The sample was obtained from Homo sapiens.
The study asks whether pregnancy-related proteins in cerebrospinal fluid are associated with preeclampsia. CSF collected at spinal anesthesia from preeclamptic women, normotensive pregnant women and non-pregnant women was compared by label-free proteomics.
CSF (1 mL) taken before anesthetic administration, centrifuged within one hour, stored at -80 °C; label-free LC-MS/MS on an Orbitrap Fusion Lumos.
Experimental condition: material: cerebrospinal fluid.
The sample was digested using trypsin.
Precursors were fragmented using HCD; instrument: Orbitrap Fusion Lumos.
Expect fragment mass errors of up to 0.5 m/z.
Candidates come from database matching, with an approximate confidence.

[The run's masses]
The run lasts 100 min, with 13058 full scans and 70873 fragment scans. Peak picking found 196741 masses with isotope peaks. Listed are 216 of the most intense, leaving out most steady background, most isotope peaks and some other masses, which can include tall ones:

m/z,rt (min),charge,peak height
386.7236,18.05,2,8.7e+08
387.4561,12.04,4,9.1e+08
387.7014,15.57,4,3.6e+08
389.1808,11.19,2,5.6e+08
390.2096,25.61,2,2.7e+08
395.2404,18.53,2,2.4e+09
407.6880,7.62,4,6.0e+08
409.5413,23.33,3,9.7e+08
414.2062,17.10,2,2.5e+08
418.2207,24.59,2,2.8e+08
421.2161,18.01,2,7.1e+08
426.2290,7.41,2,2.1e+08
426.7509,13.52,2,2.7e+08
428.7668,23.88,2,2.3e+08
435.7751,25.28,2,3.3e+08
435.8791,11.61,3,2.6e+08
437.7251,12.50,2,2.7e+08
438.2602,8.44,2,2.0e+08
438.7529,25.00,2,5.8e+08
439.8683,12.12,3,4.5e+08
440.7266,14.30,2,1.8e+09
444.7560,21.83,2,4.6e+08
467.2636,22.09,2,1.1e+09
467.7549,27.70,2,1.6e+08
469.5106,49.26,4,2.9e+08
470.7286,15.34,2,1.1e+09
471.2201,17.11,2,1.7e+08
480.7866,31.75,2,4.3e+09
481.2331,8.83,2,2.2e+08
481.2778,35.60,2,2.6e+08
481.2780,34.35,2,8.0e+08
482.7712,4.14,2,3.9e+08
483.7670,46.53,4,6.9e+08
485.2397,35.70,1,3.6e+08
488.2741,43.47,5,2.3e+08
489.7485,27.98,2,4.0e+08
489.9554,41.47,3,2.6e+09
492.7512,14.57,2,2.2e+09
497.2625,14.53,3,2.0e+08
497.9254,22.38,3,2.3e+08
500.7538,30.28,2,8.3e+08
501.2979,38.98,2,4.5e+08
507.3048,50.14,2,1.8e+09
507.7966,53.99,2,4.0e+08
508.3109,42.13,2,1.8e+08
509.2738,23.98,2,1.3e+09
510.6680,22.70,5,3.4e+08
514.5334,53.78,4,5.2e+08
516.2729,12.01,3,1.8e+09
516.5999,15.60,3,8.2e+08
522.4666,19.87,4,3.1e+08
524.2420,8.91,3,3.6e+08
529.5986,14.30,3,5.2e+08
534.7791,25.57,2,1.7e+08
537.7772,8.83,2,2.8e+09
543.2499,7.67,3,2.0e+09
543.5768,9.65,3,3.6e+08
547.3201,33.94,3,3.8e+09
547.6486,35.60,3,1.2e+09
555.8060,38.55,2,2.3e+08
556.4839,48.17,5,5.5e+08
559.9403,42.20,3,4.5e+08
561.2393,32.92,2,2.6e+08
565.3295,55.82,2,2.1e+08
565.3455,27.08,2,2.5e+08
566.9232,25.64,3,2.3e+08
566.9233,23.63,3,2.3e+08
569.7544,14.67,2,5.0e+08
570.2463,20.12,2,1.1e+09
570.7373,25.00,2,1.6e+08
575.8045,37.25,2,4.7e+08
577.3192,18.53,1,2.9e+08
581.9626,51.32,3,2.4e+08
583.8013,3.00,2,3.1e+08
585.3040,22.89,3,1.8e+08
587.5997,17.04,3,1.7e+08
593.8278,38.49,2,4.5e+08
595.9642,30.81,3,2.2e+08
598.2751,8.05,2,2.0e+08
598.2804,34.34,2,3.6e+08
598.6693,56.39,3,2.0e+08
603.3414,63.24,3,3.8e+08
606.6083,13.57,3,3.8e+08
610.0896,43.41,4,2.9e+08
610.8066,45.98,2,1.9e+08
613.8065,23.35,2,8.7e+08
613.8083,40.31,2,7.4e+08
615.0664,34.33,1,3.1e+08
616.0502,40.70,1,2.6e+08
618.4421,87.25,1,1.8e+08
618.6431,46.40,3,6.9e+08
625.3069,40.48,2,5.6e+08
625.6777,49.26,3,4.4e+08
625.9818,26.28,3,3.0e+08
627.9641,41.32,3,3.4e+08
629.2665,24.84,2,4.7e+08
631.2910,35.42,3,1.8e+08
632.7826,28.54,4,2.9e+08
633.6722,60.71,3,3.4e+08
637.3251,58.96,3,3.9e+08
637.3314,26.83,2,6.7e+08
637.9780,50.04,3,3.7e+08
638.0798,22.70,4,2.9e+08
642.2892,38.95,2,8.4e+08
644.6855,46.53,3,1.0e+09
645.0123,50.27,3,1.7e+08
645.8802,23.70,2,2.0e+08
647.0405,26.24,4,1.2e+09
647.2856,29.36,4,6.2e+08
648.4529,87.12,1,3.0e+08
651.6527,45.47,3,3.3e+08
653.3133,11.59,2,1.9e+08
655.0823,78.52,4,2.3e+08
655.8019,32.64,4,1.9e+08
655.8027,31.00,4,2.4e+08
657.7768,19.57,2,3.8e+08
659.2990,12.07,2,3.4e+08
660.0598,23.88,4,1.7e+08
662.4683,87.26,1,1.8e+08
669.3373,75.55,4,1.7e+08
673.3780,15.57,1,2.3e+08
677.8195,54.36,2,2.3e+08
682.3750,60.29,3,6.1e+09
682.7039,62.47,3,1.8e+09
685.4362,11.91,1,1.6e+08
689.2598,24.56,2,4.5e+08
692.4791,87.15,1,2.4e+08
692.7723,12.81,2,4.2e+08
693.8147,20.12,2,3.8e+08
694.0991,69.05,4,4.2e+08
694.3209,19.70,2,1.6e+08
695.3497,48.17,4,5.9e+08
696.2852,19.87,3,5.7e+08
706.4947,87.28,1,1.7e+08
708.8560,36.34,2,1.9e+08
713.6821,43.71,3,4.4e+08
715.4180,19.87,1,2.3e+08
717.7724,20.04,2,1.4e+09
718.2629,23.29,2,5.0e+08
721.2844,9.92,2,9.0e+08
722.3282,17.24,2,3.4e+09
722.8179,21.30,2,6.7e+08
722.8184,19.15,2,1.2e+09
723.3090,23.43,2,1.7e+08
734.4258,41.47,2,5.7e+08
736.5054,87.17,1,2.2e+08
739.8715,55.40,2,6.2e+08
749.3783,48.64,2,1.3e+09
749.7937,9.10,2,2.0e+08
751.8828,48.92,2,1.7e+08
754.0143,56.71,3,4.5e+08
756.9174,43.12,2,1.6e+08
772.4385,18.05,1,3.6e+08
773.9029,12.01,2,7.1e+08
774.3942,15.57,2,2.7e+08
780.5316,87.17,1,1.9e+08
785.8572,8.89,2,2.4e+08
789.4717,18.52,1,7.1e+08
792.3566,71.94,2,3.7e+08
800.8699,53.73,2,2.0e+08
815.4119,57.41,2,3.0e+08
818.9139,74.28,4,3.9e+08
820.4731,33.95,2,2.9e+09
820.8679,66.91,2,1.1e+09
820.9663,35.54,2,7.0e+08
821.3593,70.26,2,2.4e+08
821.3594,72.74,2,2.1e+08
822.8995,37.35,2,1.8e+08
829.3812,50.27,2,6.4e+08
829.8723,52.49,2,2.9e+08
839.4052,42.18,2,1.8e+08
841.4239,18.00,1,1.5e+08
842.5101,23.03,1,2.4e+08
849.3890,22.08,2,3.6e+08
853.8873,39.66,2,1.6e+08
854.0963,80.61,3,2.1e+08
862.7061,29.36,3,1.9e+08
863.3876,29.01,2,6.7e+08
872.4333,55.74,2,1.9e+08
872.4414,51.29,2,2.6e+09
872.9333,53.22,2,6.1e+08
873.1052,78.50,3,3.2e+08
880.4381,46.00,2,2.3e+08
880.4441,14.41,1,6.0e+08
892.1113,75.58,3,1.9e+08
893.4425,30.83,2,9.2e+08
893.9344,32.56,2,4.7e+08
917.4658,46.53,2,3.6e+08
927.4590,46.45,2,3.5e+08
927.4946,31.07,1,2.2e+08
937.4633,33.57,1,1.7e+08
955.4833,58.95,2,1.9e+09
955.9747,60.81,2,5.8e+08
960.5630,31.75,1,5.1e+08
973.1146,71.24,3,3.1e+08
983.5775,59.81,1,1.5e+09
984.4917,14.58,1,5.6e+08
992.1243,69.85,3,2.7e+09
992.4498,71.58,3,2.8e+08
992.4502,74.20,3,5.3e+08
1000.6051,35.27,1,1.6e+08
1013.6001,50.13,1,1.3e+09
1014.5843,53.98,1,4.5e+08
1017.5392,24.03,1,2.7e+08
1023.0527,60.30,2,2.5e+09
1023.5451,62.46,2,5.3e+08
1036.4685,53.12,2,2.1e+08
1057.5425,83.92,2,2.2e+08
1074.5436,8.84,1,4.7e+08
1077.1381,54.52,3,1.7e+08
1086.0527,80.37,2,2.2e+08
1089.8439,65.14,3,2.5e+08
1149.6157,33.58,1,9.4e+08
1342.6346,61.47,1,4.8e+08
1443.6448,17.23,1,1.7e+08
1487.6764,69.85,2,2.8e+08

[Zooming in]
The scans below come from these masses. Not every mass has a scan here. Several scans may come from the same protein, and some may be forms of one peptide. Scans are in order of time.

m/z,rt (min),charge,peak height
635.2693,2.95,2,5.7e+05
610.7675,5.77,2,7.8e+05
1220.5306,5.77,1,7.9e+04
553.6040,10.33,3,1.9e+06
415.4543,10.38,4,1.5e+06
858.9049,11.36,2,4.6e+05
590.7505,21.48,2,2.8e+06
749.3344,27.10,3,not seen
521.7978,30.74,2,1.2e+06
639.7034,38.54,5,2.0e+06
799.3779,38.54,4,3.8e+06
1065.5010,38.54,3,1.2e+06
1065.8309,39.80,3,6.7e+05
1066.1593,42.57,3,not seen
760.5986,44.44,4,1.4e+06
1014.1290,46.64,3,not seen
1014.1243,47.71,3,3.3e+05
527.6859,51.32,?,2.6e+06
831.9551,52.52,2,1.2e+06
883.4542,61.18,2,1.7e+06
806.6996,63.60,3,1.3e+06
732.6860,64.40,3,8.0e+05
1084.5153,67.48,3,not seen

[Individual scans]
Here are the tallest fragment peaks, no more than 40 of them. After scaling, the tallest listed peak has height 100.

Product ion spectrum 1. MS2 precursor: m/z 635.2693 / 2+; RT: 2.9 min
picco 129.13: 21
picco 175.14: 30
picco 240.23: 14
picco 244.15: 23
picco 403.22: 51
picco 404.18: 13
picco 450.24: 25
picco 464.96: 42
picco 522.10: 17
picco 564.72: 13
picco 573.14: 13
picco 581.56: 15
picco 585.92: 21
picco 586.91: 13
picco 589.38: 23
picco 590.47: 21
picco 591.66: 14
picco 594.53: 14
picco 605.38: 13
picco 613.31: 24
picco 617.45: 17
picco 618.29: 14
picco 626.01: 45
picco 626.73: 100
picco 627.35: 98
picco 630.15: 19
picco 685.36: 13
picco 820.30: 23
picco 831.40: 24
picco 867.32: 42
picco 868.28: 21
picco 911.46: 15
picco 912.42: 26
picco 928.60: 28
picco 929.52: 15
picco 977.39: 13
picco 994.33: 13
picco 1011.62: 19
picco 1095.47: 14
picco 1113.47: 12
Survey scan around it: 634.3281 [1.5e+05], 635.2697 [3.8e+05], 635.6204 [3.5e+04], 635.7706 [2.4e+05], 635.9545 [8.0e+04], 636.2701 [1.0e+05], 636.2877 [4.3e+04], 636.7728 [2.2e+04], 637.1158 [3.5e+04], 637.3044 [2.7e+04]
Putative peptide: RMDQC(cam)ESSTR
Probability correct: 99%
Protein: Amyloid beta precursor like protein 1 (APLP1, P51693)
Marked peaks:
picco 129.13: 21 (a1)
picco 175.14: 30 (y1)
picco 240.23: 14 (?)
picco 244.15: 23 (?)
picco 403.22: 51 (b3)
picco 404.18: 13 (b3 13C)
picco 450.24: 25 (y4)
picco 464.96: 42 (?)
picco 522.10: 17 (?)
picco 564.72: 13 (?)
picco 573.14: 13 (?)
picco 581.56: 15 (?)
picco 585.92: 21 (?)
picco 586.91: 13 (?)
picco 589.38: 23 (?)
picco 590.47: 21 (?)
picco 591.66: 14 (?)
picco 594.53: 14 (?)
picco 605.38: 13 (?)
picco 613.31: 24 (?)
picco 617.45: 17 (?)
picco 618.29: 14 (?)
picco 626.01: 45 (?)
picco 626.73: 100 (precursor-H2O²⁺)
picco 627.35: 98 (?)
picco 630.15: 19 (?)
picco 685.36: 13 (?)
picco 820.30: 23 (b6)
picco 831.40: 24 (?)
picco 867.32: 42 (y7)
picco 868.28: 21 (y7 13C)
picco 911.46: 15 (?)
picco 912.42: 26 (?)
picco 928.60: 28 (?)
picco 929.52: 15 (?)
picco 977.39: 13 (b8-NH3)
picco 994.33: 13 (b8)
picco 1011.62: 19 (?)
picco 1095.47: 14 (b9)
picco 1113.47: 12 (y9)

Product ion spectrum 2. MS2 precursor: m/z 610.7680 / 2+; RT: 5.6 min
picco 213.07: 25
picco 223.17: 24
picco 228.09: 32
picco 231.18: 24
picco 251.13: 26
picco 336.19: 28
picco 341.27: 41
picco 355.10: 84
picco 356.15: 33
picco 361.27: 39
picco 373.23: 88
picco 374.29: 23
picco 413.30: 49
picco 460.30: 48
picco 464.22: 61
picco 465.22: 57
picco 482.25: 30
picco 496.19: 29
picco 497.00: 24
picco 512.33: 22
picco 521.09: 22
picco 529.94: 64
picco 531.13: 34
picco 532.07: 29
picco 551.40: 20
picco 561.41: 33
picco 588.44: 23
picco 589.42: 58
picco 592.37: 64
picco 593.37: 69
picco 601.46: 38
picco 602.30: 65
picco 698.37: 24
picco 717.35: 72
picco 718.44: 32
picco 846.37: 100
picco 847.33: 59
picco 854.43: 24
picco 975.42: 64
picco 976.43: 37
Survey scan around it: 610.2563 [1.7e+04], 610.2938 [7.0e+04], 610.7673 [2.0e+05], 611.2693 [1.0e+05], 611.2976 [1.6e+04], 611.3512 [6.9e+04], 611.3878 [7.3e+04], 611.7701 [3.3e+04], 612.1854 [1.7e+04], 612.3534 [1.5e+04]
Putative peptide: GSTEQ(deam)DAASPEK
Probability correct: 98%
Protein: Amyloid beta precursor like protein 1 (APLP1, P51693)
Marked peaks:
picco 213.07: 25 (?)
picco 223.17: 24 (?)
picco 228.09: 32 (b3-H2O)
picco 231.18: 24 (?)
picco 251.13: 26 (?)
picco 336.19: 28 (?)
picco 341.27: 41 (?)
picco 355.10: 84 (?)
picco 356.15: 33 (?)
picco 361.27: 39 (?)
picco 373.23: 88 (y3)
picco 374.29: 23 (y3 13C)
picco 413.30: 49 (?)
picco 460.30: 48 (y4)
picco 464.22: 61 (?)
picco 465.22: 57 (?)
picco 482.25: 30 (?)
picco 496.19: 29 (?)
picco 497.00: 24 (?)
picco 512.33: 22 (?)
picco 521.09: 22 (?)
picco 529.94: 64 (?)
picco 531.13: 34 (?)
picco 532.07: 29 (?)
picco 551.40: 20 (?)
picco 561.41: 33 (?)
picco 588.44: 23 (?)
picco 589.42: 58 (?)
picco 592.37: 64 (?)
picco 593.37: 69 (?)
picco 601.46: 38 (precursor-H2O²⁺)
picco 602.30: 65 (y6)
picco 698.37: 24 (?)
picco 717.35: 72 (y7)
picco 718.44: 32 (y7 13C)
picco 846.37: 100 (y8)
picco 847.33: 59 (y8 13C)
picco 854.43: 24 (?)
picco 975.42: 64 (y9)
picco 976.43: 37 (y9 13C)

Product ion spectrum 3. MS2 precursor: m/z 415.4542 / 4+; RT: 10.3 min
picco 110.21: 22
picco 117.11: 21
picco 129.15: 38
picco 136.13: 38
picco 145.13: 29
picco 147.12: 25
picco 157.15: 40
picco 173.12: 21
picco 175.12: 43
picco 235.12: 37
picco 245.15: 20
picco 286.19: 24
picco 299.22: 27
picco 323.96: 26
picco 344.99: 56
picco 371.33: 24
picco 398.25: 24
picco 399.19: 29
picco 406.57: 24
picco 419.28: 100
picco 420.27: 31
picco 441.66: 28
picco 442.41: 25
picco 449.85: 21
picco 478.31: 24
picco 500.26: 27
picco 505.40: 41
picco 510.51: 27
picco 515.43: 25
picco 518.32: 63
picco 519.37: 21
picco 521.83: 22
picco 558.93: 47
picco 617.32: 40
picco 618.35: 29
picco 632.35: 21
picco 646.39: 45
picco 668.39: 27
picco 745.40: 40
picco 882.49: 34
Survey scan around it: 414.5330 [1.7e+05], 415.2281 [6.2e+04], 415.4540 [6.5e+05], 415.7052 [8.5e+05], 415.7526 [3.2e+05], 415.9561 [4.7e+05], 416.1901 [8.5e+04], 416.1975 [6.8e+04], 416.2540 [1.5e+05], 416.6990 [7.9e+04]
Putative peptide: SGSCAHPHHQVVPFR
Probability correct: 99%
Protein: Amyloid beta precursor like protein 1 (APLP1, P51693)
Marked peaks:
picco 110.21: 22 (imm. H)
picco 117.11: 21 (a2)
picco 129.15: 38 (?)
picco 136.13: 38 (?)
picco 145.13: 29 (b2)
picco 147.12: 25 (?)
picco 157.15: 40 (y1-H2O)
picco 173.12: 21 (?)
picco 175.12: 43 (y1)
picco 235.12: 37 (?)
picco 245.15: 20 (?)
picco 286.19: 24 (?)
picco 299.22: 27 (?)
picco 323.96: 26 (?)
picco 344.99: 56 (?)
picco 371.33: 24 (?)
picco 398.25: 24 (?)
picco 399.19: 29 (?)
picco 406.57: 24 (?)
picco 419.28: 100 (y3)
picco 420.27: 31 (y3 13C)
picco 441.66: 28 (y7²⁺)
picco 442.41: 25 (?)
picco 449.85: 21 (?)
picco 478.31: 24 (?)
picco 500.26: 27 (y4-H2O)
picco 505.40: 41 (?)
picco 510.51: 27 (y8²⁺)
picco 515.43: 25 (?)
picco 518.32: 63 (y4)
picco 519.37: 21 (y4 13C)
picco 521.83: 22 (b10²⁺)
picco 558.93: 47 (y9²⁺)
picco 617.32: 40 (y5)
picco 618.35: 29 (?)
picco 632.35: 21 (?)
picco 646.39: 45 (?)
picco 668.39: 27 (?)
picco 745.40: 40 (y6)
picco 882.49: 34 (y7)

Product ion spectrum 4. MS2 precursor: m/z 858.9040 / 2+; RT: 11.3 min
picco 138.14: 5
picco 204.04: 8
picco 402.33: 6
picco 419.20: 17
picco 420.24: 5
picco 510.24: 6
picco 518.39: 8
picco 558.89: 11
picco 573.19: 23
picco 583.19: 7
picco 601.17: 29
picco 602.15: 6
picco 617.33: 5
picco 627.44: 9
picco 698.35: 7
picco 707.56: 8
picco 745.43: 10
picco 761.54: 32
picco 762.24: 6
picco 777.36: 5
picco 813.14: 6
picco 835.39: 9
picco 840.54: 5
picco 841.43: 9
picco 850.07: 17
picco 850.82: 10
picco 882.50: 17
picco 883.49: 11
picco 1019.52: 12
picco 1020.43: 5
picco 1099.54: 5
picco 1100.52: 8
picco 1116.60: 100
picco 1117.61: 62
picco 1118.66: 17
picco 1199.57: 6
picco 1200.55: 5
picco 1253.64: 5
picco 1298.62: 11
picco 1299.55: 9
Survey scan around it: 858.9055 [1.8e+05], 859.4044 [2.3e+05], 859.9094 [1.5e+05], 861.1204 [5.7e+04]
Putative peptide: no peptide assigned

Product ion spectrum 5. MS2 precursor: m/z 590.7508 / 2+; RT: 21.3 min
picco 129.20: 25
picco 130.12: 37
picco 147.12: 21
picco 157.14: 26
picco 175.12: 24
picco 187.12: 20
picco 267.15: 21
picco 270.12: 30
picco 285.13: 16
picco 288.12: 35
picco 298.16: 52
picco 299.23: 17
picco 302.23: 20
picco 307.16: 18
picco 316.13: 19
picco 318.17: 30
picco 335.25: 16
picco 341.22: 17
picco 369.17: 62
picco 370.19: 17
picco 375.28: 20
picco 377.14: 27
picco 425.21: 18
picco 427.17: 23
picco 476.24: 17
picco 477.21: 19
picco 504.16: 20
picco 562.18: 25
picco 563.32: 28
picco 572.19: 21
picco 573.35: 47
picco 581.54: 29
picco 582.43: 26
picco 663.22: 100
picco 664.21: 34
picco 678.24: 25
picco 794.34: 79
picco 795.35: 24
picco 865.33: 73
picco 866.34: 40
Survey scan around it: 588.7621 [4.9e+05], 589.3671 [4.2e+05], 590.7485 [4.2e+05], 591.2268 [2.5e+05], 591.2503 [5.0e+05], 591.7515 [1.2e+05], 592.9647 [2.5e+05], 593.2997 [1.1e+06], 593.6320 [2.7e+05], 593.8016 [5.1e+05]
Putative peptide: EWAMADNQ(deam)SK
Probability correct: 55%
Other contenders: EWAMADN(deam)QSK [40%]
Protein: Amyloid beta precursor like protein 1 (APLP1, P51693)
Marked peaks (best match):
picco 129.20: 25 (y1-H2O)
picco 130.12: 37 (y1-NH3)
picco 147.12: 21 (y1)
picco 157.14: 26 (?)
picco 175.12: 24 (?)
picco 187.12: 20 (?)
picco 267.15: 21 (?)
picco 270.12: 30 (?)
picco 285.13: 16 (?)
picco 288.12: 35 (a2)
picco 298.16: 52 (b2-H2O)
picco 299.23: 17 (?)
picco 302.23: 20 (?)
picco 307.16: 18 (?)
picco 316.13: 19 (b2)
picco 318.17: 30 (?)
picco 335.25: 16 (?)
picco 341.22: 17 (?)
picco 369.17: 62 (b3-H2O)
picco 370.19: 17 (b3-H2O 13C)
picco 375.28: 20 (?)
picco 377.14: 27 (?)
picco 425.21: 18 (?)
picco 427.17: 23 (?)
picco 476.24: 17 (?)
picco 477.21: 19 (y4)
picco 504.16: 20 (?)
picco 562.18: 25 (?)
picco 563.32: 28 (?)
picco 572.19: 21 (?)
picco 573.35: 47 (?)
picco 581.54: 29 (precursor-H2O²⁺)
picco 582.43: 26 (?)
picco 663.22: 100 (y6)
picco 664.21: 34 (y6 13C)
picco 678.24: 25 (?)
picco 794.34: 79 (y7)
picco 795.35: 24 (y7 13C)
picco 865.33: 73 (y8)
picco 866.34: 40 (y8 13C)

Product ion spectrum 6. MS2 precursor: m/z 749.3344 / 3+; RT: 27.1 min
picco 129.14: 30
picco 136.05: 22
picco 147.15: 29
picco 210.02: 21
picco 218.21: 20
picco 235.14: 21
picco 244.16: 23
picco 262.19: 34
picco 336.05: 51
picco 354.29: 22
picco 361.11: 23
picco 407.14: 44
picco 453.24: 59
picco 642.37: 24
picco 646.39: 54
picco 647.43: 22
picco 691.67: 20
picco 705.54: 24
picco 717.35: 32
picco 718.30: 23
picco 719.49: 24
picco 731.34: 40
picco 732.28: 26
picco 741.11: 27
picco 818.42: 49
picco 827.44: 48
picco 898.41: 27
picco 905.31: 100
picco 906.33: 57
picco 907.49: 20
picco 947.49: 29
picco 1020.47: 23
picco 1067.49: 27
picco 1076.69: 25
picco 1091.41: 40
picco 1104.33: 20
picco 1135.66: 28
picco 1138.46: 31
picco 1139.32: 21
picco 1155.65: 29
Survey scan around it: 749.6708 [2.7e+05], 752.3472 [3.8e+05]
Putative peptide: SEHPESSLSSEEETAGVEN(deam)VK
Probability correct: 85%
Other contenders: something else [15%]
Protein: Receptor-type tyrosine-protein phosphatase N2 (PTPRN2, Q92932)
Marked peaks:
picco 129.14: 30 (y1-H2O)
picco 136.05: 22 (?)
picco 147.15: 29 (y1)
picco 210.02: 21 (?)
picco 218.21: 20 (?)
picco 235.14: 21 (?)
picco 244.16: 23 (?)
picco 262.19: 34 (?)
picco 336.05: 51 (?)
picco 354.29: 22 (b3)
picco 361.11: 23 (y3)
picco 407.14: 44 (?)
picco 453.24: 59 (?)
picco 642.37: 24 (?)
picco 646.39: 54 (y6)
picco 647.43: 22 (y6 13C)
picco 691.67: 20 (?)
picco 705.54: 24 (?)
picco 717.35: 32 (y7)
picco 718.30: 23 (?)
picco 719.49: 24 (?)
picco 731.34: 40 (?)
picco 732.28: 26 (?)
picco 741.11: 27 (?)
picco 818.42: 49 (y8)
picco 827.44: 48 (?)
picco 898.41: 27 (y17²⁺)
picco 905.31: 100 (?)
picco 906.33: 57 (?)
picco 907.49: 20 (?)
picco 947.49: 29 (y9)
picco 1020.47: 23 (?)
picco 1067.49: 27 (?)
picco 1076.69: 25 (?)
picco 1091.41: 40 (?)
picco 1104.33: 20 (?)
picco 1135.66: 28 (?)
picco 1138.46: 31 (?)
picco 1139.32: 21 (?)
picco 1155.65: 29 (?)

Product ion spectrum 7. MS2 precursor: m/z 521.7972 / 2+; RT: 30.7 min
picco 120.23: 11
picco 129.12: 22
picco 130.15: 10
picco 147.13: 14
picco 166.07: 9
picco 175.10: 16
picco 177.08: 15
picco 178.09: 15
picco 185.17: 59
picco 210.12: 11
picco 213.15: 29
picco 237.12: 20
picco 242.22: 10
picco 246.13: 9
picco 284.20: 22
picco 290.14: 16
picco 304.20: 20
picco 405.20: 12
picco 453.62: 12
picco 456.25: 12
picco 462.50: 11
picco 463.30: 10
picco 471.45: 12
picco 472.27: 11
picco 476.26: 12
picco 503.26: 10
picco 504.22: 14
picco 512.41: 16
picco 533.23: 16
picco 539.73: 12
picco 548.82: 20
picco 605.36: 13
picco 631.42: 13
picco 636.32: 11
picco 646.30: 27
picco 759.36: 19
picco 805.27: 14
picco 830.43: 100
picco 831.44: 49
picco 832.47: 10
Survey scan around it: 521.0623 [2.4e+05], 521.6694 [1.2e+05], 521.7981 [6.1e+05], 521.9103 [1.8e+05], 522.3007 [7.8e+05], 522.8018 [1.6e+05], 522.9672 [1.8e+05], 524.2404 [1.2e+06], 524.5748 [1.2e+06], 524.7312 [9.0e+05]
Putative peptide: VIALINDQ(deam)R
Probability correct: 98%
Protein: Amyloid beta precursor like protein 1 (APLP1, P51693)
Marked peaks:
picco 120.23: 11 (?)
picco 129.12: 22 (?)
picco 130.15: 10 (?)
picco 147.13: 14 (?)
picco 166.07: 9 (?)
picco 175.10: 16 (y1)
picco 177.08: 15 (?)
picco 178.09: 15 (?)
picco 185.17: 59 (a2)
picco 210.12: 11 (?)
picco 213.15: 29 (b2)
picco 237.12: 20 (?)
picco 242.22: 10 (?)
picco 246.13: 9 (?)
picco 284.20: 22 (b3)
picco 290.14: 16 (?)
picco 304.20: 20 (y2)
picco 405.20: 12 (?)
picco 453.62: 12 (?)
picco 456.25: 12 (?)
picco 462.50: 11 (?)
picco 463.30: 10 (?)
picco 471.45: 12 (?)
picco 472.27: 11 (?)
picco 476.26: 12 (?)
picco 503.26: 10 (?)
picco 504.22: 14 (?)
picco 512.41: 16 (?)
picco 533.23: 16 (y4)
picco 539.73: 12 (?)
picco 548.82: 20 (?)
picco 605.36: 13 (?)
picco 631.42: 13 (?)
picco 636.32: 11 (?)
picco 646.30: 27 (y5)
picco 759.36: 19 (y6)
picco 805.27: 14 (?)
picco 830.43: 100 (y7)
picco 831.44: 49 (y7 13C)
picco 832.47: 10 (?)

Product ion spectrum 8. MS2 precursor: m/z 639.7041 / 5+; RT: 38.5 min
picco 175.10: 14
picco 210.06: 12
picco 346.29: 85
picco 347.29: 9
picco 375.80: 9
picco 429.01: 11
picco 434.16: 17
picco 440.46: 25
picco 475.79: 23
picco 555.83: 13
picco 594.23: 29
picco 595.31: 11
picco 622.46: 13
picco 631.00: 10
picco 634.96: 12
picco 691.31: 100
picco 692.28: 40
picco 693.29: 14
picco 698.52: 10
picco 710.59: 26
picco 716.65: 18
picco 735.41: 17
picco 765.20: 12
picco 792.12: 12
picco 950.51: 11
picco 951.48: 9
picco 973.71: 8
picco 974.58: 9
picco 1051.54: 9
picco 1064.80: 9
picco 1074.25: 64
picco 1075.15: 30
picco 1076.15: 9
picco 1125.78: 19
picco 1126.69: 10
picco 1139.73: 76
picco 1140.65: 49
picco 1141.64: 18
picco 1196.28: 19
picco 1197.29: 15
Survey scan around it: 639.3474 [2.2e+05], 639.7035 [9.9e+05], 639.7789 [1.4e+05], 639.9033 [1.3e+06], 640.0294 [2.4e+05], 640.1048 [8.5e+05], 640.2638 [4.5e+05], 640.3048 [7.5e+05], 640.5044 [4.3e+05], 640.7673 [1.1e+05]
Putative peptide: RHQEAQEAC(cam)SSQGLILHGSGMLLPC(cam)GSDR
Probability correct: 99%
Protein: Amyloid beta precursor like protein 1 (APLP1, P51693)
Marked peaks:
picco 175.10: 14 (y1)
picco 210.06: 12 (?)
picco 346.29: 85 (y6²⁺)
picco 347.29: 9 (?)
picco 375.80: 9 (b6²⁺)
picco 429.01: 11 (?)
picco 434.16: 17 (y4)
picco 440.46: 25 (b7²⁺)
picco 475.79: 23 (b8²⁺)
picco 555.83: 13 (b9²⁺)
picco 594.23: 29 (y5)
picco 595.31: 11 (y5 13C)
picco 622.46: 13 (?)
picco 631.00: 10 (?)
picco 634.96: 12 (?)
picco 691.31: 100 (y6)
picco 692.28: 40 (y6 13C)
picco 693.29: 14 (?)
picco 698.52: 10 (?)
picco 710.59: 26 (?)
picco 716.65: 18 (b20³⁺)
picco 735.41: 17 (b13²⁺)
picco 765.20: 12 (?)
picco 792.12: 12 (b14²⁺)
picco 950.51: 11 (b8)
picco 951.48: 9 (?)
picco 973.71: 8 (b17²⁺)
picco 974.58: 9 (?)
picco 1051.54: 9 (?)
picco 1064.80: 9 (?)
picco 1074.25: 64 (b20²⁺)
picco 1075.15: 30 (?)
picco 1076.15: 9 (?)
picco 1125.78: 19 (?)
picco 1126.69: 10 (?)
picco 1139.73: 76 (b21²⁺)
picco 1140.65: 49 (?)
picco 1141.64: 18 (?)
picco 1196.28: 19 (b22²⁺)
picco 1197.29: 15 (?)

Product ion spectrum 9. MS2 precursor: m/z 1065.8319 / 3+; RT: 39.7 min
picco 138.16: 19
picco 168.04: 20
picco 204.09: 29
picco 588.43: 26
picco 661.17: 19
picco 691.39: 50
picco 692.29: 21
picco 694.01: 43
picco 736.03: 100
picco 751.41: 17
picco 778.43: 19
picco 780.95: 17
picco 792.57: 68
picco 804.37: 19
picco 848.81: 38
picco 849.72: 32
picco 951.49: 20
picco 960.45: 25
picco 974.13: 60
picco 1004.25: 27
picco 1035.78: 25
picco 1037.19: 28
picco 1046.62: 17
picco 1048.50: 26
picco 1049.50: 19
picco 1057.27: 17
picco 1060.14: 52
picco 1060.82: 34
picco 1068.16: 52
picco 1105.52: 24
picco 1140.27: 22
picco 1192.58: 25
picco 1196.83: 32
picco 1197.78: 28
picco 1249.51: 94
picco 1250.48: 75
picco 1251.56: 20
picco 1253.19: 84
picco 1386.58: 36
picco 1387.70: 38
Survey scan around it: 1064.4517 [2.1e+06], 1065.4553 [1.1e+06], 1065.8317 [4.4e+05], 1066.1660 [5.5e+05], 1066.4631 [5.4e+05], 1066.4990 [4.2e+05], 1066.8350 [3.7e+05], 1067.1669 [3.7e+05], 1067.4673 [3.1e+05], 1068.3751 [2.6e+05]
Relative to scan 8, the neutral mass is about 0.99 Da heavier. Shared peaks include scan 8's b14²⁺, b17²⁺ and y6.
Putative peptide: RHQEAQ(deam)EAC(cam)SSQGLILHGSGMLLPC(cam)GSDR
Probability correct: 60%
Other contenders: RHQ(deam)EAQEAC(cam)SSQGLILHGSGMLLPC(cam)GSDR [35%]
Protein: Amyloid beta precursor like protein 1 (APLP1, P51693)
Marked peaks (best match):
picco 138.16: 19 (?)
picco 168.04: 20 (?)
picco 204.09: 29 (?)
picco 588.43: 26 (?)
picco 661.17: 19 (?)
picco 691.39: 50 (y6)
picco 692.29: 21 (y6 13C)
picco 694.01: 43 (y13²⁺)
picco 736.03: 100 (b13²⁺)
picco 751.41: 17 (b6)
picco 778.43: 19 (?)
picco 780.95: 17 (?)
picco 792.57: 68 (b14²⁺)
picco 804.37: 19 (y7)
picco 848.81: 38 (b15²⁺)
picco 849.72: 32 (?)
picco 951.49: 20 (b8)
picco 960.45: 25 (?)
picco 974.13: 60 (b17²⁺)
picco 1004.25: 27 (?)
picco 1035.78: 25 (?)
picco 1037.19: 28 (b19-H2O²⁺)
picco 1046.62: 17 (?)
picco 1048.50: 26 (y9)
picco 1049.50: 19 (y9 13C)
picco 1057.27: 17 (?)
picco 1060.14: 52 (precursor-H2O³⁺)
picco 1060.82: 34 (?)
picco 1068.16: 52 (?)
picco 1105.52: 24 (y10)
picco 1140.27: 22 (b21²⁺)
picco 1192.58: 25 (y11)
picco 1196.83: 32 (b22²⁺)
picco 1197.78: 28 (?)
picco 1249.51: 94 (y12)
picco 1250.48: 75 (y12 13C)
picco 1251.56: 20 (?)
picco 1253.19: 84 (b23²⁺)
picco 1386.58: 36 (y13)
picco 1387.70: 38 (y26²⁺)

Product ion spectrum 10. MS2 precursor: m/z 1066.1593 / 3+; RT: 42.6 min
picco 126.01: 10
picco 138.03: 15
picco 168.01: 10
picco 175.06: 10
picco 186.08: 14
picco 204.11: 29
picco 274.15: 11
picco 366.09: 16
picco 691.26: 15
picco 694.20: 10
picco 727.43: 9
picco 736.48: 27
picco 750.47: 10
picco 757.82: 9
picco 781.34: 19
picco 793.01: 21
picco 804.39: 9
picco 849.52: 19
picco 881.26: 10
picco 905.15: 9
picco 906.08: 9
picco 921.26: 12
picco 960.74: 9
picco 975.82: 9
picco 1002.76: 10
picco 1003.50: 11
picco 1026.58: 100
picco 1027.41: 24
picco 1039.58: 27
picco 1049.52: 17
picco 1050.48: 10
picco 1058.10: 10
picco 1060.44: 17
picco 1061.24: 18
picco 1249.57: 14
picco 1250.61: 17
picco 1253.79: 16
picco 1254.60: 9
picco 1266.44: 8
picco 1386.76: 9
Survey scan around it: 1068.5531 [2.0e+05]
Putative peptide: RHQ(deam)EAQ(deam)EAC(cam)SSQGLILHGSGMLLPC(cam)GSDR
Probability correct: 55%
Other contenders: RHQEAQ(deam)EAC(cam)SSQ(deam)GLILHGSGMLLPC(cam)GSDR [15%]; RHQ(deam)EAQEAC(cam)SSQ(deam)GLILHGSGMLLPC(cam)GSDR [15%]; something else [15%]
Protein: Amyloid beta precursor like protein 1 (APLP1, P51693), if the peptide is right
Marked peaks (best match):
picco 126.01: 10 (?)
picco 138.03: 15 (?)
picco 168.01: 10 (?)
picco 175.06: 10 (y1)
picco 186.08: 14 (?)
picco 204.11: 29 (?)
picco 274.15: 11 (?)
picco 366.09: 16 (?)
picco 691.26: 15 (y6)
picco 694.20: 10 (?)
picco 727.43: 9 (?)
picco 736.48: 27 (b13²⁺)
picco 750.47: 10 (y14²⁺)
picco 757.82: 9 (?)
picco 781.34: 19 (?)
picco 793.01: 21 (b14²⁺)
picco 804.39: 9 (y7)
picco 849.52: 19 (b15²⁺)
picco 881.26: 10 (b7)
picco 905.15: 9 (?)
picco 906.08: 9 (b16²⁺)
picco 921.26: 12 (?)
picco 960.74: 9 (?)
picco 975.82: 9 (?)
picco 1002.76: 10 (?)
picco 1003.50: 11 (?)
picco 1026.58: 100 (?)
picco 1027.41: 24 (?)
picco 1039.58: 27 (?)
picco 1049.52: 17 (?)
picco 1050.48: 10 (?)
picco 1058.10: 10 (?)
picco 1060.44: 17 (precursor-H2O³⁺)
picco 1061.24: 18 (?)
picco 1249.57: 14 (y12)
picco 1250.61: 17 (?)
picco 1253.79: 16 (b23²⁺)
picco 1254.60: 9 (?)
picco 1266.44: 8 (?)
picco 1386.76: 9 (y13)

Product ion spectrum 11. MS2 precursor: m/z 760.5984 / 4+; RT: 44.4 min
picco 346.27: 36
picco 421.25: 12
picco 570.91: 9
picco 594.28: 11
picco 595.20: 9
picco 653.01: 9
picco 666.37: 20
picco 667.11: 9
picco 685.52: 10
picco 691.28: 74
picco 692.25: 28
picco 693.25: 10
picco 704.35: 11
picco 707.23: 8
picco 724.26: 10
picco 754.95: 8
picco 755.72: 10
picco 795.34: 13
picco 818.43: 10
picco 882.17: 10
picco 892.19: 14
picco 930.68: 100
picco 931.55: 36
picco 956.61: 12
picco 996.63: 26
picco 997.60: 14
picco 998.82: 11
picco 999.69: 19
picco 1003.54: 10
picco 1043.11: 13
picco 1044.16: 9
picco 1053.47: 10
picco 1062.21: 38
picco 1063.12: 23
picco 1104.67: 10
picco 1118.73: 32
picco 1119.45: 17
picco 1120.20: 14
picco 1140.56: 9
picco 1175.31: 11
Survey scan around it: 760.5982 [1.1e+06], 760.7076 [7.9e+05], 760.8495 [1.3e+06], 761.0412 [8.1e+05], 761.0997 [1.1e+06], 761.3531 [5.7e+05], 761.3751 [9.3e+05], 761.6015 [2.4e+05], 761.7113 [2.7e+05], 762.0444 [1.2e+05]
Putative peptide: HQEAQ(deam)EAC(cam)SSQGLILHGSGMLLPC(cam)GSDR
Probability correct: 45%
Other contenders: HQ(deam)EAQEAC(cam)SSQGLILHGSGMLLPC(cam)GSDR [40%]; something else [15%]
Protein: Amyloid beta precursor like protein 1 (APLP1, P51693)
Marked peaks (best match):
picco 346.27: 36 (y6²⁺)
picco 421.25: 12 (?)
picco 570.91: 9 (?)
picco 594.28: 11 (y5)
picco 595.20: 9 (?)
picco 653.01: 9 (?)
picco 666.37: 20 (?)
picco 667.11: 9 (?)
picco 685.52: 10 (?)
picco 691.28: 74 (y6)
picco 692.25: 28 (y6 13C)
picco 693.25: 10 (?)
picco 704.35: 11 (?)
picco 707.23: 8 (b6-NH3)
picco 724.26: 10 (b6)
picco 754.95: 8 (?)
picco 755.72: 10 (?)
picco 795.34: 13 (b7)
picco 818.43: 10 (b15-H2O²⁺)
picco 882.17: 10 (?)
picco 892.19: 14 (y17²⁺)
picco 930.68: 100 (?)
picco 931.55: 36 (?)
picco 956.61: 12 (?)
picco 996.63: 26 (b19²⁺)
picco 997.60: 14 (?)
picco 998.82: 11 (?)
picco 999.69: 19 (y19²⁺)
picco 1003.54: 10 (?)
picco 1043.11: 13 (y20²⁺)
picco 1044.16: 9 (?)
picco 1053.47: 10 (?)
picco 1062.21: 38 (b20²⁺)
picco 1063.12: 23 (?)
picco 1104.67: 10 (?)
picco 1118.73: 32 (b21²⁺)
picco 1119.45: 17 (?)
picco 1120.20: 14 (?)
picco 1140.56: 9 (?)
picco 1175.31: 11 (b22²⁺)

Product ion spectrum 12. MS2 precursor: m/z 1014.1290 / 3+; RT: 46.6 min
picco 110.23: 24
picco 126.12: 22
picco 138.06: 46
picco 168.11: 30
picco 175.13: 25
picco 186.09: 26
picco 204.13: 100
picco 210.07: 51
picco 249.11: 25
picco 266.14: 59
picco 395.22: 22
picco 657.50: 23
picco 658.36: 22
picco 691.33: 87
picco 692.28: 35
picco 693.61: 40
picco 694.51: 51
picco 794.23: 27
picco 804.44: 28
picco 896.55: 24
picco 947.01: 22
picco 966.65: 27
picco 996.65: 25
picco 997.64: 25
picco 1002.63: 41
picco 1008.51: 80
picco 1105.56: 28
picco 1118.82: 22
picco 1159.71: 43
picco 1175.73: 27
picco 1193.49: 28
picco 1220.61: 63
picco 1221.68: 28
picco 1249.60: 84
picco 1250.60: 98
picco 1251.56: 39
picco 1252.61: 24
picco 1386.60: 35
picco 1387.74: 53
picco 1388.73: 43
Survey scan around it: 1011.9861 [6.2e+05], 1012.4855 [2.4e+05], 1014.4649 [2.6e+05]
Putative peptide: HQEAQEAC(cam)SSQ(deam)GLILHGSGMLLPC(cam)GSDR as its M+1 isotope
Probability correct: 75%
Other contenders: HQEAQ(deam)EAC(cam)SSQGLILHGSGMLLPC(cam)GSDR as its M+1 isotope [15%]; something else [10%]
Protein: Amyloid beta precursor like protein 1 (APLP1, P51693)
Marked peaks (best match):
picco 110.23: 24 (imm. H)
picco 126.12: 22 (?)
picco 138.06: 46 (?)
picco 168.11: 30 (?)
picco 175.13: 25 (y1)
picco 186.09: 26 (?)
picco 204.13: 100 (?)
picco 210.07: 51 (?)
picco 249.11: 25 (b2-NH3)
picco 266.14: 59 (b2)
picco 395.22: 22 (b3)
picco 657.50: 23 (?)
picco 658.36: 22 (?)
picco 691.33: 87 (y6)
picco 692.28: 35 (y6 13C)
picco 693.61: 40 (?)
picco 694.51: 51 (?)
picco 794.23: 27 (b7)
picco 804.44: 28 (y7)
picco 896.55: 24 (?)
picco 947.01: 22 (?)
picco 966.65: 27 (?)
picco 996.65: 25 (b19²⁺)
picco 997.64: 25 (?)
picco 1002.63: 41 (?)
picco 1008.51: 80 (?)
picco 1105.56: 28 (y10)
picco 1118.82: 22 (b21²⁺)
picco 1159.71: 43 (?)
picco 1175.73: 27 (?)
picco 1193.49: 28 (?)
picco 1220.61: 63 (?)
picco 1221.68: 28 (?)
picco 1249.60: 84 (y12)
picco 1250.60: 98 (?)
picco 1251.56: 39 (?)
picco 1252.61: 24 (?)
picco 1386.60: 35 (y13)
picco 1387.74: 53 (y26²⁺)
picco 1388.73: 43 (?)

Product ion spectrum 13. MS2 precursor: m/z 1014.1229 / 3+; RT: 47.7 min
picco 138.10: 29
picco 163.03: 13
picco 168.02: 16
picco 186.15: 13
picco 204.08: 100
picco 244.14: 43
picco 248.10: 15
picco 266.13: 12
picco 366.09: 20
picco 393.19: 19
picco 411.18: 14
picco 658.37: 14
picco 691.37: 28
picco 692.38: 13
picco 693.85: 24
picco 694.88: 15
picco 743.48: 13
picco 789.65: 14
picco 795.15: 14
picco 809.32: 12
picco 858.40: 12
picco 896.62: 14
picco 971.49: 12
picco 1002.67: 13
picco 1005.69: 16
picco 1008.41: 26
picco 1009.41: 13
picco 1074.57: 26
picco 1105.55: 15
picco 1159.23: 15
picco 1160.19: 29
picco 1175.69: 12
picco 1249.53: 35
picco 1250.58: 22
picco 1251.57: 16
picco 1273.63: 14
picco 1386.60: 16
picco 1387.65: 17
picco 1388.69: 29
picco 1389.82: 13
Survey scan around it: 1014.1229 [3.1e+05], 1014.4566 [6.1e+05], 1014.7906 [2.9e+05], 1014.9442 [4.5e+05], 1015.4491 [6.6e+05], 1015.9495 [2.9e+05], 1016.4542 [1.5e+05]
Against scan 8, the neutral mass is about 154.14 Da lighter. Recurring here: scan 8's y6. Moved by the same mass, divided by the ion's charge: that scan's b13²⁺ to 658.37 (b12²⁺ here), b17²⁺ to 896.62 (b16²⁺ here).
Putative peptide: HQEAQ(deam)EAC(cam)SSQ(deam)GLILHGSGMLLPC(cam)GSDR
Probability correct: 70%
Other contenders: HQ(deam)EAQEAC(cam)SSQ(deam)GLILHGSGMLLPC(cam)GSDR [5%]; something else [25%]
Protein: Amyloid beta precursor like protein 1 (APLP1, P51693), if the peptide is right
Marked peaks (best match):
picco 138.10: 29 (?)
picco 163.03: 13 (?)
picco 168.02: 16 (?)
picco 186.15: 13 (?)
picco 204.08: 100 (?)
picco 244.14: 43 (?)
picco 248.10: 15 (b2-H2O)
picco 266.13: 12 (b2)
picco 366.09: 20 (?)
picco 393.19: 19 (?)
picco 411.18: 14 (?)
picco 658.37: 14 (b12²⁺)
picco 691.37: 28 (y6)
picco 692.38: 13 (y6 13C)
picco 693.85: 24 (y13²⁺)
picco 694.88: 15 (?)
picco 743.48: 13 (?)
picco 789.65: 14 (?)
picco 795.15: 14 (b7)
picco 809.32: 12 (?)
picco 858.40: 12 (?)
picco 896.62: 14 (b16²⁺)
picco 971.49: 12 (?)
picco 1002.67: 13 (?)
picco 1005.69: 16 (?)
picco 1008.41: 26 (precursor-H2O³⁺)
picco 1009.41: 13 (?)
picco 1074.57: 26 (?)
picco 1105.55: 15 (y10)
picco 1159.23: 15 (y22²⁺)
picco 1160.19: 29 (?)
picco 1175.69: 12 (b22²⁺)
picco 1249.53: 35 (y12)
picco 1250.58: 22 (y12 13C)
picco 1251.57: 16 (?)
picco 1273.63: 14 (?)
picco 1386.60: 16 (y13)
picco 1387.65: 17 (?)
picco 1388.69: 29 (?)
picco 1389.82: 13 (?)

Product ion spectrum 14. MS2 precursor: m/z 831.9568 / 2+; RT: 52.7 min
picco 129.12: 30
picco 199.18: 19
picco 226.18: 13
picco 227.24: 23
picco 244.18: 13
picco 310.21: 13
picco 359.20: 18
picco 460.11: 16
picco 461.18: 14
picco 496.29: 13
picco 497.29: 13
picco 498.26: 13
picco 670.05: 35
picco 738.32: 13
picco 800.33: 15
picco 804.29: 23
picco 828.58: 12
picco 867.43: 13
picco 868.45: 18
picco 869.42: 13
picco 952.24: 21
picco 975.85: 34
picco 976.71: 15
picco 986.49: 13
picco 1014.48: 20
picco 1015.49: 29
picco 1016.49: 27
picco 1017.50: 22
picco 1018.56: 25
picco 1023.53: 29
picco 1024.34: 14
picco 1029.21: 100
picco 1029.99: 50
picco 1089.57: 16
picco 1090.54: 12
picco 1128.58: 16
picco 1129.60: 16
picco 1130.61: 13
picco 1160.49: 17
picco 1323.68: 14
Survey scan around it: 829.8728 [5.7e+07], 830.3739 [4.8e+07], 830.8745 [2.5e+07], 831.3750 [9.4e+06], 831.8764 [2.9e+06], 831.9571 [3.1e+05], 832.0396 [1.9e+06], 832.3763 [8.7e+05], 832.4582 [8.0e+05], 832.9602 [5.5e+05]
Putative peptide: LLIYAASSLQ(deam)SGVPSR
Probability correct: 40%
Other contenders: something else [60%]
Protein: Immunoglobulin kappa variable 1D-12 (IGKV1D-12, P01611) (or a close relative), if the peptide is right
Marked peaks:
picco 129.12: 30 (?)
picco 199.18: 19 (a2)
picco 226.18: 13 (?)
picco 227.24: 23 (b2)
picco 244.18: 13 (y2-H2O)
picco 310.21: 13 (?)
picco 359.20: 18 (y3)
picco 460.11: 16 (?)
picco 461.18: 14 (?)
picco 496.29: 13 (?)
picco 497.29: 13 (?)
picco 498.26: 13 (y5-NH3)
picco 670.05: 35 (?)
picco 738.32: 13 (?)
picco 800.33: 15 (?)
picco 804.29: 23 (?)
picco 828.58: 12 (?)
picco 867.43: 13 (?)
picco 868.45: 18 (?)
picco 869.42: 13 (?)
picco 952.24: 21 (?)
picco 975.85: 34 (?)
picco 976.71: 15 (?)
picco 986.49: 13 (?)
picco 1014.48: 20 (?)
picco 1015.49: 29 (?)
picco 1016.49: 27 (?)
picco 1017.50: 22 (?)
picco 1018.56: 25 (y10)
picco 1023.53: 29 (?)
picco 1024.34: 14 (?)
picco 1029.21: 100 (?)
picco 1029.99: 50 (?)
picco 1089.57: 16 (y11)
picco 1090.54: 12 (y11 13C)
picco 1128.58: 16 (?)
picco 1129.60: 16 (?)
picco 1130.61: 13 (?)
picco 1160.49: 17 (y12)
picco 1323.68: 14 (y13)

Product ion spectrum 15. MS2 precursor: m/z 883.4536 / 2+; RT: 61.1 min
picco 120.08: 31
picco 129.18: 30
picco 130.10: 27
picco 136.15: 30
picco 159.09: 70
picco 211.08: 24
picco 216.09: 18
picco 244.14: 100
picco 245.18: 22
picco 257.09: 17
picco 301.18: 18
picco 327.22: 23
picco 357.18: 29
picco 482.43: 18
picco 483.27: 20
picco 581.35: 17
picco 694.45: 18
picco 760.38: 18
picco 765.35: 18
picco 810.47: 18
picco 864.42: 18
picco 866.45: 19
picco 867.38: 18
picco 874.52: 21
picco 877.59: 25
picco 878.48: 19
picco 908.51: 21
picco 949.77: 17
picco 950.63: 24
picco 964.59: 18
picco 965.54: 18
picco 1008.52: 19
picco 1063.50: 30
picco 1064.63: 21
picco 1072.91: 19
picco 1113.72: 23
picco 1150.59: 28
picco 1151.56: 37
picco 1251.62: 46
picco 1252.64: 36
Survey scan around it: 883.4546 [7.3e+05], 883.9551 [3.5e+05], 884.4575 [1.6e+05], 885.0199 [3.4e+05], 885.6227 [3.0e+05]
Putative peptide: WSAGLTSSQ(deam)VDLYIPK
Probability correct: 80%
Other contenders: something else [20%]
Protein: Corticosteroid-binding globulin (SERPINA6, P08185), if the peptide is right
Marked peaks:
picco 120.08: 31 (?)
picco 129.18: 30 (?)
picco 130.10: 27 (?)
picco 136.15: 30 (imm. Y)
picco 159.09: 70 (?)
picco 211.08: 24 (?)
picco 216.09: 18 (?)
picco 244.14: 100 (y2)
picco 245.18: 22 (?)
picco 257.09: 17 (b2-NH3)
picco 301.18: 18 (?)
picco 327.22: 23 (b3-H2O)
picco 357.18: 29 (y3)
picco 482.43: 18 (?)
picco 483.27: 20 (?)
picco 581.35: 17 (?)
picco 694.45: 18 (?)
picco 760.38: 18 (?)
picco 765.35: 18 (?)
picco 810.47: 18 (?)
picco 864.42: 18 (?)
picco 866.45: 19 (?)
picco 867.38: 18 (?)
picco 874.52: 21 (precursor-H2O²⁺)
picco 877.59: 25 (?)
picco 878.48: 19 (?)
picco 908.51: 21 (?)
picco 949.77: 17 (?)
picco 950.63: 24 (?)
picco 964.59: 18 (?)
picco 965.54: 18 (?)
picco 1008.52: 19 (?)
picco 1063.50: 30 (y9)
picco 1064.63: 21 (y9 13C)
picco 1072.91: 19 (?)
picco 1113.72: 23 (?)
picco 1150.59: 28 (y10)
picco 1151.56: 37 (?)
picco 1251.62: 46 (y11)
picco 1252.64: 36 (y11 13C)

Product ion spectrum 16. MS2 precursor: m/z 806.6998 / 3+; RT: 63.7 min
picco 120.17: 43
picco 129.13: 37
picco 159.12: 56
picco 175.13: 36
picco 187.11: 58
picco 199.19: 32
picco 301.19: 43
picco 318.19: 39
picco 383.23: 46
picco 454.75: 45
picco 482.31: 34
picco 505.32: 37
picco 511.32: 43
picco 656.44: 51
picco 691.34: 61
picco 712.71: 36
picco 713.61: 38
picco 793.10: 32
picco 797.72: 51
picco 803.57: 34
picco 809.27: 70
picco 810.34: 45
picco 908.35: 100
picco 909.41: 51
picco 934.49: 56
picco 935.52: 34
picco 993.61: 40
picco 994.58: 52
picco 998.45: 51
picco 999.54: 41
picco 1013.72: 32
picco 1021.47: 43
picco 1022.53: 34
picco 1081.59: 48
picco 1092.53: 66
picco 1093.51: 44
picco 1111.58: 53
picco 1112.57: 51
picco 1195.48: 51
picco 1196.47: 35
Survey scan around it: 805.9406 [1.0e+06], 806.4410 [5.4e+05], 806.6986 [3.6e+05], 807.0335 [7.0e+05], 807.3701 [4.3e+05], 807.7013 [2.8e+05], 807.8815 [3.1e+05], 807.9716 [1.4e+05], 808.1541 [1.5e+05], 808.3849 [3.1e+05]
Putative peptide: HYYESEVLAMNFQDWATASR
Probability correct: 99%
Protein: Corticosteroid-binding globulin (SERPINA6, P08185)
Marked peaks:
picco 120.17: 43 (imm. F)
picco 129.13: 37 (?)
picco 159.12: 56 (imm. W)
picco 175.13: 36 (y1)
picco 187.11: 58 (?)
picco 199.19: 32 (?)
picco 301.19: 43 (b2)
picco 318.19: 39 (?)
picco 383.23: 46 (?)
picco 454.75: 45 (b7²⁺)
picco 482.31: 34 (?)
picco 505.32: 37 (y5)
picco 511.32: 43 (b8²⁺)
picco 656.44: 51 (?)
picco 691.34: 61 (y6)
picco 712.71: 36 (?)
picco 713.61: 38 (?)
picco 793.10: 32 (?)
picco 797.72: 51 (?)
picco 803.57: 34 (?)
picco 809.27: 70 (b6)
picco 810.34: 45 (b6 13C)
picco 908.35: 100 (b7)
picco 909.41: 51 (b7 13C)
picco 934.49: 56 (y8)
picco 935.52: 34 (y8 13C)
picco 993.61: 40 (?)
picco 994.58: 52 (?)
picco 998.45: 51 (?)
picco 999.54: 41 (?)
picco 1013.72: 32 (?)
picco 1021.47: 43 (b8)
picco 1022.53: 34 (b8 13C)
picco 1081.59: 48 (y9)
picco 1092.53: 66 (b9)
picco 1093.51: 44 (b9 13C)
picco 1111.58: 53 (?)
picco 1112.57: 51 (?)
picco 1195.48: 51 (y10)
picco 1196.47: 35 (y10 13C)

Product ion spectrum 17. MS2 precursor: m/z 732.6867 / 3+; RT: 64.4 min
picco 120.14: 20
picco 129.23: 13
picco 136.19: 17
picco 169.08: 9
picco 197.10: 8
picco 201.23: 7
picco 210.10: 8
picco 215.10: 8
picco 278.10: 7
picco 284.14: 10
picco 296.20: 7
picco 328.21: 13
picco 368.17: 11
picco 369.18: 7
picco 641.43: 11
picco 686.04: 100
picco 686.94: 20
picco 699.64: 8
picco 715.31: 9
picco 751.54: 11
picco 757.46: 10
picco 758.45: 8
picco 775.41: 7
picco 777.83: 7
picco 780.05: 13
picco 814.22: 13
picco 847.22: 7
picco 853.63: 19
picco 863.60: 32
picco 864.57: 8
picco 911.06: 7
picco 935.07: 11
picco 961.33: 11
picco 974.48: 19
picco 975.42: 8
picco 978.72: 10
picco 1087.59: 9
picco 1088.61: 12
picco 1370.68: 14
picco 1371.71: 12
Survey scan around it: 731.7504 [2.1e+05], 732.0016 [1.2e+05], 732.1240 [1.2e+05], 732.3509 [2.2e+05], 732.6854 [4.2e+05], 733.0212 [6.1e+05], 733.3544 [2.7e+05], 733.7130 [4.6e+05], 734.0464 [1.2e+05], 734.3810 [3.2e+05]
Putative peptide: VDIYFGMPGEISEHEGFLR
Probability correct: 99%
Protein: Amyloid beta precursor like protein 1 (APLP1, P51693)
Marked peaks:
picco 120.14: 20 (imm. F)
picco 129.23: 13 (?)
picco 136.19: 17 (imm. Y)
picco 169.08: 9 (?)
picco 197.10: 8 (b2-H2O)
picco 201.23: 7 (?)
picco 210.10: 8 (?)
picco 215.10: 8 (b2)
picco 278.10: 7 (?)
picco 284.14: 10 (?)
picco 296.20: 7 (?)
picco 328.21: 13 (b3)
picco 368.17: 11 (?)
picco 369.18: 7 (?)
picco 641.43: 11 (?)
picco 686.04: 100 (y12²⁺)
picco 686.94: 20 (?)
picco 699.64: 8 (y18³⁺)
picco 715.31: 9 (?)
picco 751.54: 11 (y13²⁺)
picco 757.46: 10 (?)
picco 758.45: 8 (?)
picco 775.41: 7 (?)
picco 777.83: 7 (?)
picco 780.05: 13 (y14²⁺)
picco 814.22: 13 (?)
picco 847.22: 7 (?)
picco 853.63: 19 (y15²⁺)
picco 863.60: 32 (?)
picco 864.57: 8 (?)
picco 911.06: 7 (?)
picco 935.07: 11 (y16²⁺)
picco 961.33: 11 (?)
picco 974.48: 19 (y8)
picco 975.42: 8 (y8 13C)
picco 978.72: 10 (?)
picco 1087.59: 9 (y9)
picco 1088.61: 12 (?)
picco 1370.68: 14 (y12)
picco 1371.71: 12 (y12 13C)

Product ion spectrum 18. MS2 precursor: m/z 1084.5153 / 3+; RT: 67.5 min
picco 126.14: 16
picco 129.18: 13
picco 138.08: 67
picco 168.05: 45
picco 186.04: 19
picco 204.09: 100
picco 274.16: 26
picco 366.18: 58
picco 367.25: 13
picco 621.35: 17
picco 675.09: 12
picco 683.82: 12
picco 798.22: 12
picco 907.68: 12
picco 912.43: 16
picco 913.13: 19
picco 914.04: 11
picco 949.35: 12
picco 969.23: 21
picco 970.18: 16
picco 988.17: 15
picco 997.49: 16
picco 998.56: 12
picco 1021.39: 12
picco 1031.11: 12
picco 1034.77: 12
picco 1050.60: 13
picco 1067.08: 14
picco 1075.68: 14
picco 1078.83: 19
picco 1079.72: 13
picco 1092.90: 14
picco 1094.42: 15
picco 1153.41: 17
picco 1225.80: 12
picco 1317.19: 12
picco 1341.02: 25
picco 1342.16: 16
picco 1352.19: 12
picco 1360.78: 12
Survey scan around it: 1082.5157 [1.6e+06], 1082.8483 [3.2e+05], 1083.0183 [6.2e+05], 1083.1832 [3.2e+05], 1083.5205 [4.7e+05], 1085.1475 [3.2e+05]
Putative peptide: unidentified

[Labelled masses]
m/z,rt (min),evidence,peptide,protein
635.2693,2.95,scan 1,RMDQC(cam)ESSTR,APLP1
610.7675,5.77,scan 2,GSTEQ(deam)DAASPEK,APLP1
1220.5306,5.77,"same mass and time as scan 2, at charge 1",GSTEQ(deam)DAASPEK,APLP1
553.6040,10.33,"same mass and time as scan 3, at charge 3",SGSCAHPHHQVVPFR,APLP1
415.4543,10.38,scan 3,SGSCAHPHHQVVPFR,APLP1
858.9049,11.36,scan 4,unassigned,-
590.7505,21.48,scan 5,EWAMADNQ(deam)SK (site uncertain),APLP1
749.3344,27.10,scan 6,SEHPESSLSSEEETAGVEN(deam)VK,PTPRN2
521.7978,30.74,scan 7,VIALINDQ(deam)R,APLP1
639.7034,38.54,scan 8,RHQEAQEAC(cam)SSQGLILHGSGMLLPC(cam)GSDR,APLP1
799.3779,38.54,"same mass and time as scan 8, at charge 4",RHQEAQEAC(cam)SSQGLILHGSGMLLPC(cam)GSDR,APLP1
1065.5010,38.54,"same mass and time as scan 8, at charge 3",RHQEAQEAC(cam)SSQGLILHGSGMLLPC(cam)GSDR,APLP1
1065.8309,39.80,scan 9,RHQEAQ(deam)EAC(cam)SSQGLILHGSGMLLPC(cam)GSDR (site uncertain),APLP1
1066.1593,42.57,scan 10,RHQ(deam)EAQ(deam)EAC(cam)SSQGLILHGSGMLLPC(cam)GSDR (uncertain),"APLP1, if the peptide is right"
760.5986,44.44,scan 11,HQEAQ(deam)EAC(cam)SSQGLILHGSGMLLPC(cam)GSDR (site uncertain),APLP1
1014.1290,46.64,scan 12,HQEAQEAC(cam)SSQ(deam)GLILHGSGMLLPC(cam)GSDR as its M+1 isotope (uncertain),APLP1
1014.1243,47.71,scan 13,HQEAQ(deam)EAC(cam)SSQ(deam)GLILHGSGMLLPC(cam)GSDR (uncertain),"APLP1, if the peptide is right"
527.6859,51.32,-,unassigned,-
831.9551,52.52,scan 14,LLIYAASSLQ(deam)SGVPSR (only a guess),"IGKV1D-12 (or a close relative), if the peptide is right"
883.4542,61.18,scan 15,WSAGLTSSQ(deam)VDLYIPK (uncertain),"SERPINA6, if the peptide is right"
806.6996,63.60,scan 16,HYYESEVLAMNFQDWATASR,SERPINA6
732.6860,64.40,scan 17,VDIYFGMPGEISEHEGFLR,APLP1
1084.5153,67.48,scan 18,unassigned,-

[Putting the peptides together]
- Scans 1, 2, 3, 5, 7, 8, 9, 11, 12 and 17: 8 peptides of Amyloid beta precursor like protein 1 (APLP1, P51693). These scans cover residues 125-139, 163-201, 294-312, 331-340, 380-388 and 526-537 of its 650 residues. Scans 10 and 13 may belong here too.